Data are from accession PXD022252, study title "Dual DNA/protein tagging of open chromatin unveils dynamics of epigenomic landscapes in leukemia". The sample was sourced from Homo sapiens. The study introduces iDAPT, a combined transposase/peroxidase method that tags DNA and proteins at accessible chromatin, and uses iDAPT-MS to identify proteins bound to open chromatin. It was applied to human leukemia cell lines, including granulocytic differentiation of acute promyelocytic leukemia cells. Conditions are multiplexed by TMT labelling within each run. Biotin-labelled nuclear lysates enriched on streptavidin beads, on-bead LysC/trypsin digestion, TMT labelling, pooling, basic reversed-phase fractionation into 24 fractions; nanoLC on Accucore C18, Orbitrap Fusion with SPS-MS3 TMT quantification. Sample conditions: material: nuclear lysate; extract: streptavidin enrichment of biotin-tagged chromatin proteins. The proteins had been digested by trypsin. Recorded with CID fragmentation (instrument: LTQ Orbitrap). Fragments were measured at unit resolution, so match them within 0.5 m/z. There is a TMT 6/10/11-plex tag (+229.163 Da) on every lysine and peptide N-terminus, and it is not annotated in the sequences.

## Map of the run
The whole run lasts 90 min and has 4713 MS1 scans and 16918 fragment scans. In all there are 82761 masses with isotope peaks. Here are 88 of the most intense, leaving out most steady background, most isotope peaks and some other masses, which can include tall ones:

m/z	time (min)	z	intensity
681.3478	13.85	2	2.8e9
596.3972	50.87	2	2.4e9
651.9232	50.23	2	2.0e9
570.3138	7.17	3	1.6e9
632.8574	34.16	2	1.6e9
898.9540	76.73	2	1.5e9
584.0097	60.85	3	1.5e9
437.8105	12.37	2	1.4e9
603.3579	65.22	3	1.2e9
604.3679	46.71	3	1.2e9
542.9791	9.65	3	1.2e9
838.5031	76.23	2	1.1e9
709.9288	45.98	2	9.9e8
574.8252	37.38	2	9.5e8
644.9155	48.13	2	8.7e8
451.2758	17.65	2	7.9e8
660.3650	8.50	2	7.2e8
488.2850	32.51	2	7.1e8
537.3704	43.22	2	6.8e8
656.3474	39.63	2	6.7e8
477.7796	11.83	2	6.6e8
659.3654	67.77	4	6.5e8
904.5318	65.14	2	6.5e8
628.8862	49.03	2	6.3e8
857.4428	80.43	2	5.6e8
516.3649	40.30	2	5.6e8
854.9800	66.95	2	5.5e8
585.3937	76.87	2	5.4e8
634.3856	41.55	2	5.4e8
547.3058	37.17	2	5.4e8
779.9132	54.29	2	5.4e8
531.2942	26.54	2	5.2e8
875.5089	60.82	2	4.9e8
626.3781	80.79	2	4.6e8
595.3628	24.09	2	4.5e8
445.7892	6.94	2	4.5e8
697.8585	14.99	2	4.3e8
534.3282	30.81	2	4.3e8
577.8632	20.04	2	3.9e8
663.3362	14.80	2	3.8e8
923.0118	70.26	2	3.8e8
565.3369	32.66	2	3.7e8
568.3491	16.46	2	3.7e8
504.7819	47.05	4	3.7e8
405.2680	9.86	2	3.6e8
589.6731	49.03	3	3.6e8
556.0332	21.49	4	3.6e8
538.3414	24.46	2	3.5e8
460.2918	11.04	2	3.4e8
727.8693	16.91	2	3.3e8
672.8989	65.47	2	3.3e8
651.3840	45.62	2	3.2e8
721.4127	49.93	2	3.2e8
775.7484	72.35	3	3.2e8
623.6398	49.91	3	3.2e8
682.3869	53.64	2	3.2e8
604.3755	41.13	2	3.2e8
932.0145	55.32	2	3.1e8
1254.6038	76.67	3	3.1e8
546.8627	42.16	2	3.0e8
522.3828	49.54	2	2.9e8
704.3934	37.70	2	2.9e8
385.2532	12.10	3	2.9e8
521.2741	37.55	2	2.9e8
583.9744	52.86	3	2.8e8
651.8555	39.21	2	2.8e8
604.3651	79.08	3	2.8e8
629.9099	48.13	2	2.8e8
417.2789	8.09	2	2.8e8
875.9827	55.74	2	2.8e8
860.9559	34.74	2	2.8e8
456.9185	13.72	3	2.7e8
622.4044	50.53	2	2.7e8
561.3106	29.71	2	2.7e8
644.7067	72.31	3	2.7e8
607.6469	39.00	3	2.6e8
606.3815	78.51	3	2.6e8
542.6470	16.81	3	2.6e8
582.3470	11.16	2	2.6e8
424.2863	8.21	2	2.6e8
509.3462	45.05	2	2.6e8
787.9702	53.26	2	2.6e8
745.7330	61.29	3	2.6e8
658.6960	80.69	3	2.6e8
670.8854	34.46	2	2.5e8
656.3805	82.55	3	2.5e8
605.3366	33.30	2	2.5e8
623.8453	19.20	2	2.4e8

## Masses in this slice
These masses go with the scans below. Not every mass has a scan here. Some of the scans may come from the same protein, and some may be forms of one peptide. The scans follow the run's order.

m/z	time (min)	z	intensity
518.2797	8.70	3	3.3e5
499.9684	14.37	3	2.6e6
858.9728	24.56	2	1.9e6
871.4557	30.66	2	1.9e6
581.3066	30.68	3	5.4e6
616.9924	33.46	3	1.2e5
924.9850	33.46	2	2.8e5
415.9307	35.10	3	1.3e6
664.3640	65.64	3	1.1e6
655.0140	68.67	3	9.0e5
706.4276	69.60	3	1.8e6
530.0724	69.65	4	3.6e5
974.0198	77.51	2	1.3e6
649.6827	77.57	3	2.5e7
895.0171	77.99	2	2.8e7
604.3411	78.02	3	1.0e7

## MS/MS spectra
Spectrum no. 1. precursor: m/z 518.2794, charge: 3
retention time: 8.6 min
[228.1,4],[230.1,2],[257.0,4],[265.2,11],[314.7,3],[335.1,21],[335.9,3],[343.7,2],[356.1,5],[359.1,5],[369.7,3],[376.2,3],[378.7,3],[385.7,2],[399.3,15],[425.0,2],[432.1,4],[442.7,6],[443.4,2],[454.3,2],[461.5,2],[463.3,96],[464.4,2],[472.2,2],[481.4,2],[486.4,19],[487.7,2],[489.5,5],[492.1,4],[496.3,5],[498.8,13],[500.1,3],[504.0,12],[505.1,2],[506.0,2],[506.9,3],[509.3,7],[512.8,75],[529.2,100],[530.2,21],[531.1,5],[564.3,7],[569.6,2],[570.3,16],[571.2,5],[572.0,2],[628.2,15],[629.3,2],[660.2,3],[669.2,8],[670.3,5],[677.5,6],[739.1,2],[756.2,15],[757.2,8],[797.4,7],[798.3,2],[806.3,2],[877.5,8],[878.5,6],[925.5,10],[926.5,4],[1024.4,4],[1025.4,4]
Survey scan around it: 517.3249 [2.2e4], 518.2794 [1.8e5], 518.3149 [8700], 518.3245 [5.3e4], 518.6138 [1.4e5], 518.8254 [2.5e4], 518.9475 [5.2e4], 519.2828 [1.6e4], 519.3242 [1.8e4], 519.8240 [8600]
Possible sequences:
1) GGPEVQQVPAGER - 99%
Annotated peaks: [(432.1, "y_4"), (529.2, "y_5"), (265.2, "y_5++"), (628.2, "y_6"), (314.7, "y_6++"), (756.2, "y_7"), (378.7, "y_7++"), (442.7, "y_8++"), (492.1, "y_9++"), (570.3, "b_4"), (669.2, "b_5"), (335.1, "b_5++"), (797.4, "b_6"), (399.3, "b_6++"), (925.5, "b_7"), (463.3, "b_7++"), (1024.4, "b_8"), (512.8, "b_8++"), (504.0, "b_8-H2O++"), (530.2, "y_5 isotope"), (571.2, "b_4 isotope"), (629.3, "y_6 isotope"), (757.2, "y_7 isotope"), (798.3, "b_6 isotope"), (926.5, "b_7 isotope")]

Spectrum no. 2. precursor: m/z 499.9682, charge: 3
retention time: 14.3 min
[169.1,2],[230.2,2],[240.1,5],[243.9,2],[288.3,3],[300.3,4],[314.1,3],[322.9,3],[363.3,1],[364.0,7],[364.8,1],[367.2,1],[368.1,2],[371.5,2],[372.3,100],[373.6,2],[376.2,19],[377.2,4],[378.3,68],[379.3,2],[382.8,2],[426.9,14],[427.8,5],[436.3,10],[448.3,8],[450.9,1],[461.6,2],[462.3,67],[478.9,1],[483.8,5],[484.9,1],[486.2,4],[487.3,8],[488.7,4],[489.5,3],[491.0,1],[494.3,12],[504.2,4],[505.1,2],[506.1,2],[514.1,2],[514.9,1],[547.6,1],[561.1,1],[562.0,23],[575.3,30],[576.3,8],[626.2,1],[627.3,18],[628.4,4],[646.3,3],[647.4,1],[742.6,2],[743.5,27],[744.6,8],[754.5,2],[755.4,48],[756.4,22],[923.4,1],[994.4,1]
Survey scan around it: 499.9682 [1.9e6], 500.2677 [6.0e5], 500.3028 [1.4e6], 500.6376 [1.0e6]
Possible sequences:
1) HFIQPAAQK - 99%
Annotated peaks: [(376.2, "y_1"), (504.2, "y_2"), (575.3, "y_3"), (288.3, "y_3++"), (646.3, "y_4"), (743.5, "y_5"), (372.3, "y_5++"), (436.3, "y_6++"), (514.1, "b_2"), (627.3, "b_3"), (755.4, "b_4"), (378.3, "b_4++"), (426.9, "b_5++"), (462.3, "b_6++"), (562.0, "b_8++"), (487.3, "y_2-NH3"), (488.7, "b_7-H2O++"), (494.3, "precursor-H2O+++"), (377.2, "y_1 isotope"), (576.3, "y_3 isotope"), (628.4, "b_3 isotope"), (647.4, "y_4 isotope"), (744.6, "y_5 isotope"), (756.4, "b_4 isotope")]

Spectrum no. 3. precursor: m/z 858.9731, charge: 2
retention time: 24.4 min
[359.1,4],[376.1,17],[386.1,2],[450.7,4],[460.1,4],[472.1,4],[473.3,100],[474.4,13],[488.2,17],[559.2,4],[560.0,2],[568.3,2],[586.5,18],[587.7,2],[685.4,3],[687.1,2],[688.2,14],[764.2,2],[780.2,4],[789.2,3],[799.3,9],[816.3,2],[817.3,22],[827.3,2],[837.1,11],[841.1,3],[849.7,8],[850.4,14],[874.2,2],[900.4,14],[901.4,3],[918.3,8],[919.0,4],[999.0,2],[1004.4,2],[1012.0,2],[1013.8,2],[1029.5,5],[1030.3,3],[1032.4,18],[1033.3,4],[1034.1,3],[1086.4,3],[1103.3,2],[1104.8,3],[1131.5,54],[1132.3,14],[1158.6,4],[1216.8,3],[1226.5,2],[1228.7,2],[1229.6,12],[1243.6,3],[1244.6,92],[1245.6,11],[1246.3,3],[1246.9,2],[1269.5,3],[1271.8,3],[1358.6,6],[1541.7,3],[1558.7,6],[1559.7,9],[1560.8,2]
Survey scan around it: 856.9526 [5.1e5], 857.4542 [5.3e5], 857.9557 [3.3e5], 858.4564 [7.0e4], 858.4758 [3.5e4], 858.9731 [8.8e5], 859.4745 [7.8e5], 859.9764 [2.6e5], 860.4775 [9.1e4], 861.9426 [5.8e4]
Possible sequences:
1) EEAEETNVLPK - 99%
Annotated peaks: [(376.1, "y_1"), (473.3, "y_2"), (586.5, "y_3"), (685.4, "y_4"), (900.4, "y_6"), (450.7, "y_6++"), (1029.5, "y_7"), (1158.6, "y_8"), (1229.6, "y_9"), (1358.6, "y_10"), (488.2, "b_2"), (559.2, "b_3"), (688.2, "b_4"), (817.3, "b_5"), (918.3, "b_6"), (1032.4, "b_7"), (1131.5, "b_8"), (1244.6, "b_9"), (568.3, "y_3-H2O"), (799.3, "b_5-H2O"), (1226.5, "b_9-H2O"), (460.1, "a_2"), (789.2, "a_5"), (474.4, "y_2 isotope"), (901.4, "y_6 isotope"), (1030.3, "y_7 isotope"), (1033.3, "b_7 isotope"), (1132.3, "b_8 isotope"), (1245.6, "b_9 isotope")]

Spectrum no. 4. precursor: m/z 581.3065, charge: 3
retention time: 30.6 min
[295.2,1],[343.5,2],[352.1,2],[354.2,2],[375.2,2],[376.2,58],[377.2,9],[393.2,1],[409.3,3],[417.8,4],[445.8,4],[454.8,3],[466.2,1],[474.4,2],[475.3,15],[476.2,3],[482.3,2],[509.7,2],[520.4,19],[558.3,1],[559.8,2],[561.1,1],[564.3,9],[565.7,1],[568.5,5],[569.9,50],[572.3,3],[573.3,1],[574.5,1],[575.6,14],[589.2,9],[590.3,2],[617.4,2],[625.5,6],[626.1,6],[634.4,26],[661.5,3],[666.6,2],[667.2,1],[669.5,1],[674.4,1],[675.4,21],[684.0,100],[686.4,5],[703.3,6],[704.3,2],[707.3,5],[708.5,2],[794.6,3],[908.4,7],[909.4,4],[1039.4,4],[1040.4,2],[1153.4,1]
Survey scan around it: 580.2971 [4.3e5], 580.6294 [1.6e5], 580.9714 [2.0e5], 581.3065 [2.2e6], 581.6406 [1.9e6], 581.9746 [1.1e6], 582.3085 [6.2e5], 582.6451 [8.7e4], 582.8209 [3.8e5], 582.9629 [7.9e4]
Possible sequences:
1) YWQSNMNNVK - 99%
Annotated peaks: [(376.2, "y_1"), (475.3, "y_2"), (589.2, "y_3"), (703.3, "y_4"), (352.1, "y_4++"), (417.8, "y_5++"), (675.4, "y_9++"), (707.3, "b_3"), (908.4, "b_5"), (454.8, "b_5++"), (1039.4, "b_6"), (520.4, "b_6++"), (1153.4, "b_7"), (634.4, "b_8++"), (684.0, "b_9++"), (572.3, "y_3-NH3"), (445.8, "b_5-H2O++"), (575.6, "precursor-H2O+++"), (377.2, "y_1 isotope"), (476.2, "y_2 isotope"), (573.3, "y_3-NH3 isotope"), (590.3, "y_3 isotope"), (704.3, "y_4 isotope"), (708.5, "b_3 isotope"), (909.4, "b_5 isotope"), (1040.4, "b_6 isotope")]

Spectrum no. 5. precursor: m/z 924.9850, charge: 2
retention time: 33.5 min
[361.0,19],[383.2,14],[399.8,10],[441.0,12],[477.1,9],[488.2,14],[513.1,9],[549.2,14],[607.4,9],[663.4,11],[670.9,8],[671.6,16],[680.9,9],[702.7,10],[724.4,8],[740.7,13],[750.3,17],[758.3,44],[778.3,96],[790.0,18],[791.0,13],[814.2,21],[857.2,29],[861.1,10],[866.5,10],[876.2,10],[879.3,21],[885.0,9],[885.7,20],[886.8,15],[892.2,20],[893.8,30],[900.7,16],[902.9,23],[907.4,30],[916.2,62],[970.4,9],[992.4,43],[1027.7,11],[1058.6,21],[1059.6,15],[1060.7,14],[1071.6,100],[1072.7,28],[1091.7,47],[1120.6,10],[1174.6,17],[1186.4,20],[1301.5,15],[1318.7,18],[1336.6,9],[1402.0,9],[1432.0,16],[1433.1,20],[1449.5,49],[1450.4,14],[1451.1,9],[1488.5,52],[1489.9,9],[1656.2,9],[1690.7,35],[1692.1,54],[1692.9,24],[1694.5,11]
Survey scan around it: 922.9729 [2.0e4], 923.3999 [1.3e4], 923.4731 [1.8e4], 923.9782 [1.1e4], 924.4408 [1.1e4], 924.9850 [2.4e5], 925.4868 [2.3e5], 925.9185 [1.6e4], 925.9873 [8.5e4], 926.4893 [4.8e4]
Possible sequences:
1) MSTNDTIVSGTLPQR - 99%
Annotated peaks: [(513.1, "y_4"), (758.3, "y_7"), (857.2, "y_8"), (970.4, "y_9"), (1071.6, "y_10"), (1186.4, "y_11"), (1488.5, "y_14"), (361.0, "b_1"), (549.2, "b_3"), (663.4, "b_4"), (778.3, "b_5"), (879.3, "b_6"), (992.4, "b_7"), (1091.7, "b_8"), (1336.6, "b_11"), (1449.5, "b_12"), (383.2, "y_3-NH3"), (750.3, "a_5"), (916.2, "precursor-H2O++"), (1072.7, "y_10 isotope"), (1450.4, "b_12 isotope")]

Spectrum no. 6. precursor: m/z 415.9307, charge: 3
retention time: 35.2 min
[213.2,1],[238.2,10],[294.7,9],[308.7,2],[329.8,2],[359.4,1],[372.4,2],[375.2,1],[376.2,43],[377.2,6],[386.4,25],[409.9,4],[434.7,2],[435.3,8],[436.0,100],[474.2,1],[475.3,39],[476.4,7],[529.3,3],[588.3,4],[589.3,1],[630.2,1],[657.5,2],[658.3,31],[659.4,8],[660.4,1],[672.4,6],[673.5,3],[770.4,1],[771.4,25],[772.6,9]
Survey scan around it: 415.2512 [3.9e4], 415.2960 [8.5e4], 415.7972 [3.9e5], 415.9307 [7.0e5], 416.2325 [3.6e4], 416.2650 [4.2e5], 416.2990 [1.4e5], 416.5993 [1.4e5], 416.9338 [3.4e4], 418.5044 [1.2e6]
Possible sequences:
1) EGLEIVK - 50%
2) GLEELVK - 45%
Annotated peaks, taking the likeliest candidate: [(376.2, "y_1"), (475.3, "y_2"), (238.2, "y_2++"), (588.3, "y_3"), (294.7, "y_3++"), (529.3, "b_3"), (658.3, "b_4"), (771.4, "b_5"), (386.4, "b_5++"), (436.0, "b_6++"), (435.3, "y_6-H2O++"), (409.9, "precursor-H2O+++"), (476.4, "y_2 isotope"), (589.3, "y_3 isotope"), (659.4, "b_4 isotope"), (772.6, "b_5 isotope")]

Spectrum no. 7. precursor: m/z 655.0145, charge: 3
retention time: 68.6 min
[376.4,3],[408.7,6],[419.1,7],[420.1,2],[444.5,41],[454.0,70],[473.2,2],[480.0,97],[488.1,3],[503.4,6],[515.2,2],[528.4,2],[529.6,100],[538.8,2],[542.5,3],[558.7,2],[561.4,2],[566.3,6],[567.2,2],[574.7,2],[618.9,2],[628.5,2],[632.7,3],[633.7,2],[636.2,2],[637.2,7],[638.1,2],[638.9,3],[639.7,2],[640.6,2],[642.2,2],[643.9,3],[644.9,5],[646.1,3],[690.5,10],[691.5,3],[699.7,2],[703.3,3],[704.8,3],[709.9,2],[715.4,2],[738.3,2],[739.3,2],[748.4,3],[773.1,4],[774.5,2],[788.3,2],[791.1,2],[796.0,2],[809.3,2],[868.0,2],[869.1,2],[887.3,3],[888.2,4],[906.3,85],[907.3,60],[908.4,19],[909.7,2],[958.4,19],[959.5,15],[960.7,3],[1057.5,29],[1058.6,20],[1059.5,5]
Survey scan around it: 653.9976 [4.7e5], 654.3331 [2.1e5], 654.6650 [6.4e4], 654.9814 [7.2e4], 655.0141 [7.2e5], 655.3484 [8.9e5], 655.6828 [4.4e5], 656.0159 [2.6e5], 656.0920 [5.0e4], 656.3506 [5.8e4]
Possible sequences:
1) MLNDIAAVPATAM[Oxidation]PFR - 99%
Annotated peaks: [(419.1, "y_3"), (637.2, "y_5"), (738.3, "y_6"), (906.3, "y_8"), (454.0, "y_8++"), (503.4, "y_9++"), (538.8, "y_10++"), (703.3, "b_4"), (887.3, "b_6"), (958.4, "b_7"), (1057.5, "b_8"), (529.6, "b_8++"), (690.5, "b_12-H2O++"), (420.1, "y_3 isotope"), (638.1, "y_5 isotope"), (907.3, "y_8 isotope"), (1058.6, "b_8 isotope")]

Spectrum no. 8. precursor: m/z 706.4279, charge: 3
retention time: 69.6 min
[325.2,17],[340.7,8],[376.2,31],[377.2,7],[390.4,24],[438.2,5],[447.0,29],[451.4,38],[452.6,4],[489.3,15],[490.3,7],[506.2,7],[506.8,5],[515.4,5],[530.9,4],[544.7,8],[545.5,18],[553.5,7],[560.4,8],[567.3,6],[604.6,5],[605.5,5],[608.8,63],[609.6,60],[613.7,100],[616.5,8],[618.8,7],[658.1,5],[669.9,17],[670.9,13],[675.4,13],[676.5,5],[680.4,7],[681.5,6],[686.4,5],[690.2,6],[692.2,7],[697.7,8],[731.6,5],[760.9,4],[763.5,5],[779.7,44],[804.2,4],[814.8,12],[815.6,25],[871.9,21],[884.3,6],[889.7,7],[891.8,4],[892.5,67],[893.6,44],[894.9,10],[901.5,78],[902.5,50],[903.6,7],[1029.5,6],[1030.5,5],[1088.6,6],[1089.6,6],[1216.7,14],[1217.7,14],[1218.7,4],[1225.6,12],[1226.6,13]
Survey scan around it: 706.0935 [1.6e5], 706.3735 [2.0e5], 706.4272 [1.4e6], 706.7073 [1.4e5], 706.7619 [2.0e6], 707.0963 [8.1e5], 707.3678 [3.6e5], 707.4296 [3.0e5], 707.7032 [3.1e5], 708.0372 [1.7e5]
Possible sequences:
1) ISHLVLPVQPEN[Deamidated]ALK - 98%
Annotated peaks: [(376.2, "y_1"), (489.3, "y_2"), (560.4, "y_3"), (675.4, "y_4"), (901.5, "y_6"), (451.4, "y_6++"), (1029.5, "y_7"), (515.4, "y_7++"), (1225.6, "y_9"), (613.7, "y_9++"), (669.9, "y_10++"), (567.3, "b_3"), (680.4, "b_4"), (340.7, "b_4++"), (390.4, "b_5++"), (892.5, "b_6"), (447.0, "b_6++"), (1088.6, "b_8"), (1216.7, "b_9"), (608.8, "b_9++"), (779.7, "b_12++"), (814.8, "b_13++"), (871.9, "b_14++"), (377.2, "y_1 isotope"), (676.5, "y_4 isotope"), (893.6, "b_6 isotope"), (902.5, "y_6 isotope")]

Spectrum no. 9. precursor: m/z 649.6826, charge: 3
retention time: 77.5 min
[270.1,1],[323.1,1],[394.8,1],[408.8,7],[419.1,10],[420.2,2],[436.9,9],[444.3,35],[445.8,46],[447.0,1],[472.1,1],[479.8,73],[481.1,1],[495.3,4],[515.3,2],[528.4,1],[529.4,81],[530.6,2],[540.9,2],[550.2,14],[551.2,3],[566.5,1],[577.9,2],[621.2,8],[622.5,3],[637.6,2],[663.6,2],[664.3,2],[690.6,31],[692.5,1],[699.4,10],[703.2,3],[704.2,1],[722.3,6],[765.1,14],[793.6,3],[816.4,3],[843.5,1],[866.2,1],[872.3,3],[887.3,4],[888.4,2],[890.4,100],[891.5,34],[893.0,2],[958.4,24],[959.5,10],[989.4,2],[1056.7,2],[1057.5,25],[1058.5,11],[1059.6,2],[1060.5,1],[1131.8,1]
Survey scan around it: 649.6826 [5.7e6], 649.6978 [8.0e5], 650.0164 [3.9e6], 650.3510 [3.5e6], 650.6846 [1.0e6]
Relative to scan 7, this peptide measures about 16.00 Da lighter. The peaks in common include scan 7's b_4, b_6, b_7, b_8, b_8++ and y_3. Shifted by that mass, divided by the ion's charge: that scan's y_5 to 621.2, y_6 to 722.3, y_8 to 890.4, y_8++ to 445.8, y_9++ to 495.3.
Possible sequences:
1) MLNDIAAVPATAMPFR - 99%
Annotated peaks: [(419.1, "y_3"), (550.2, "y_4"), (621.2, "y_5"), (722.3, "y_6"), (890.4, "y_8"), (445.8, "y_8++"), (495.3, "y_9++"), (530.6, "y_10++"), (703.2, "b_4"), (816.4, "b_5"), (408.8, "b_5++"), (887.3, "b_6"), (444.3, "b_6++"), (958.4, "b_7"), (479.8, "b_7++"), (1057.5, "b_8"), (529.4, "b_8++"), (577.9, "b_9++"), (664.3, "b_11++"), (699.4, "b_12++"), (765.1, "b_13++"), (872.3, "y_8-H2O"), (436.9, "y_8-H2O++"), (690.6, "b_12-H2O++"), (420.2, "y_3 isotope"), (551.2, "y_4 isotope"), (704.2, "b_4 isotope"), (888.4, "b_6 isotope"), (891.5, "y_8 isotope"), (959.5, "b_7 isotope"), (1058.5, "b_8 isotope")]

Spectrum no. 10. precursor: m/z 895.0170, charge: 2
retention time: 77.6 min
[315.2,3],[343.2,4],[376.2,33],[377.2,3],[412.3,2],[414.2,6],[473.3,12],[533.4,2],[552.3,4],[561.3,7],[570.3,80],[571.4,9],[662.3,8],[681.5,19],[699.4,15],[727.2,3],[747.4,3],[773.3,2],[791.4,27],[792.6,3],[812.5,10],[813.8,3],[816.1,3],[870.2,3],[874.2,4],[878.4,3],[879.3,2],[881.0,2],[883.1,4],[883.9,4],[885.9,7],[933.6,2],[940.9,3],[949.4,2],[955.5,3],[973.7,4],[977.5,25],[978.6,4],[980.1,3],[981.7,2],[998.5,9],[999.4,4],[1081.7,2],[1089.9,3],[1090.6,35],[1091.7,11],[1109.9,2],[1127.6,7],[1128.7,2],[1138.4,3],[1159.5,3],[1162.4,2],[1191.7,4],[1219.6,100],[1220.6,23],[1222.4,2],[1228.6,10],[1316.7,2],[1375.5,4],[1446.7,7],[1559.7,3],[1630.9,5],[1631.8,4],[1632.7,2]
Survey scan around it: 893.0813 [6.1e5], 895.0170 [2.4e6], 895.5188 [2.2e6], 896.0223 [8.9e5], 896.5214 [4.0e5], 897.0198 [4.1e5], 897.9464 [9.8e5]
Possible sequences:
1) IAFTEWIEPPK - 99%
Annotated peaks: [(376.2, "y_1"), (473.3, "y_2"), (570.3, "y_3"), (699.4, "y_4"), (812.5, "y_5"), (998.5, "y_6"), (1127.6, "y_7"), (1228.6, "y_8"), (1446.7, "y_10"), (343.2, "b_1"), (414.2, "b_2"), (561.3, "b_3"), (662.3, "b_4"), (791.4, "b_5"), (977.5, "b_6"), (1090.6, "b_7"), (1219.6, "b_8"), (1316.7, "b_9"), (552.3, "y_3-H2O"), (681.5, "y_4-H2O"), (773.3, "b_5-H2O"), (315.2, "a_1"), (533.4, "a_3"), (1191.7, "a_8"), (885.9, "precursor-H2O++"), (377.2, "y_1 isotope"), (571.4, "y_3 isotope"), (978.6, "b_6 isotope"), (999.4, "y_6 isotope"), (1091.7, "b_7 isotope"), (1128.7, "y_7 isotope"), (1220.6, "b_8 isotope")]

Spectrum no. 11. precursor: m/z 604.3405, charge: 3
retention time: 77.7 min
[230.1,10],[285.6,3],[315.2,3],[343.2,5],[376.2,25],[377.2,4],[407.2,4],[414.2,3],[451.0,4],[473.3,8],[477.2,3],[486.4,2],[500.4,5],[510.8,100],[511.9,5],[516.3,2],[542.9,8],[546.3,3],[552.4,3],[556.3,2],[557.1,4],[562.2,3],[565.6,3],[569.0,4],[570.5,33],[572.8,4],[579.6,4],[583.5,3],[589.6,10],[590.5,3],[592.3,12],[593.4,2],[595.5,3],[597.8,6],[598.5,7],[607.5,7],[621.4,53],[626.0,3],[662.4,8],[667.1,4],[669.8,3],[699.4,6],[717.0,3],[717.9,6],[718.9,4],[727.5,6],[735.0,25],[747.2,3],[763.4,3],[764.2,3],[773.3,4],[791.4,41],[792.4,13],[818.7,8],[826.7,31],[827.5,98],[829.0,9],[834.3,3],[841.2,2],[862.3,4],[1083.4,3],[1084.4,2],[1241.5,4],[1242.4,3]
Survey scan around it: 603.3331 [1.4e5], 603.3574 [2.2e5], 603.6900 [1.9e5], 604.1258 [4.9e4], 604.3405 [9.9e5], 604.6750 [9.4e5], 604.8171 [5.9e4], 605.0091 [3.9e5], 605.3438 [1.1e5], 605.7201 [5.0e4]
Possible sequences: unassigned

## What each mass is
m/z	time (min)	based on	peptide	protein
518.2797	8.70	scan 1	GGPEVQQVPAGER	FASN
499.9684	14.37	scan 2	HFIQPAAQK	SMARCA5
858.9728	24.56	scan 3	EEAEETNVLPK	PDCD11
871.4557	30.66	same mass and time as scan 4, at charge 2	YWQSNMNNVK	WDR33
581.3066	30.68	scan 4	YWQSNMNNVK	WDR33
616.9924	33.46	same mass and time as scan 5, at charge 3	MSTNDTIVSGTLPQR	FASN
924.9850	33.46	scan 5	MSTNDTIVSGTLPQR	FASN
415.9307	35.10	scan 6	EGLEIVK (uncertain)	XRCC5, if the peptide is right
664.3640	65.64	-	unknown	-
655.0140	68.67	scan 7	MLNDIAAVPATAM[Oxidation]PFR	FASN
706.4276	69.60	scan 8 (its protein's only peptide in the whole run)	ISHLVLPVQPEN[Deamidated]ALK	TOR1AIP1 (rests on one peptide)
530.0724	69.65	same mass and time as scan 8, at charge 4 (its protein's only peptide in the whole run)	ISHLVLPVQPEN[Deamidated]ALK	TOR1AIP1 (rests on one peptide)
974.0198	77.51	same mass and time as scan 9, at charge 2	MLNDIAAVPATAMPFR	FASN
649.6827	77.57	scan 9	MLNDIAAVPATAMPFR	FASN
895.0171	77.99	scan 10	IAFTEWIEPPK	SMARCA5
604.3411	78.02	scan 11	unknown	-

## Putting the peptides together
- Scans 1, 5, 7 and 9: 3 peptides of Fatty acid synthase (FASN, P49327). These scans cover residues 453-468, 478-490 and 2073-2087 of its 2511 residues.
- Scans 2 and 10: 2 peptides of SWI/SNF-related matrix-associated actin-dependent regulator of chromatin subfamily A member 5 (SMARCA5, O60264). These scans cover residues 104-112 and 725-735 of its 1052 residues.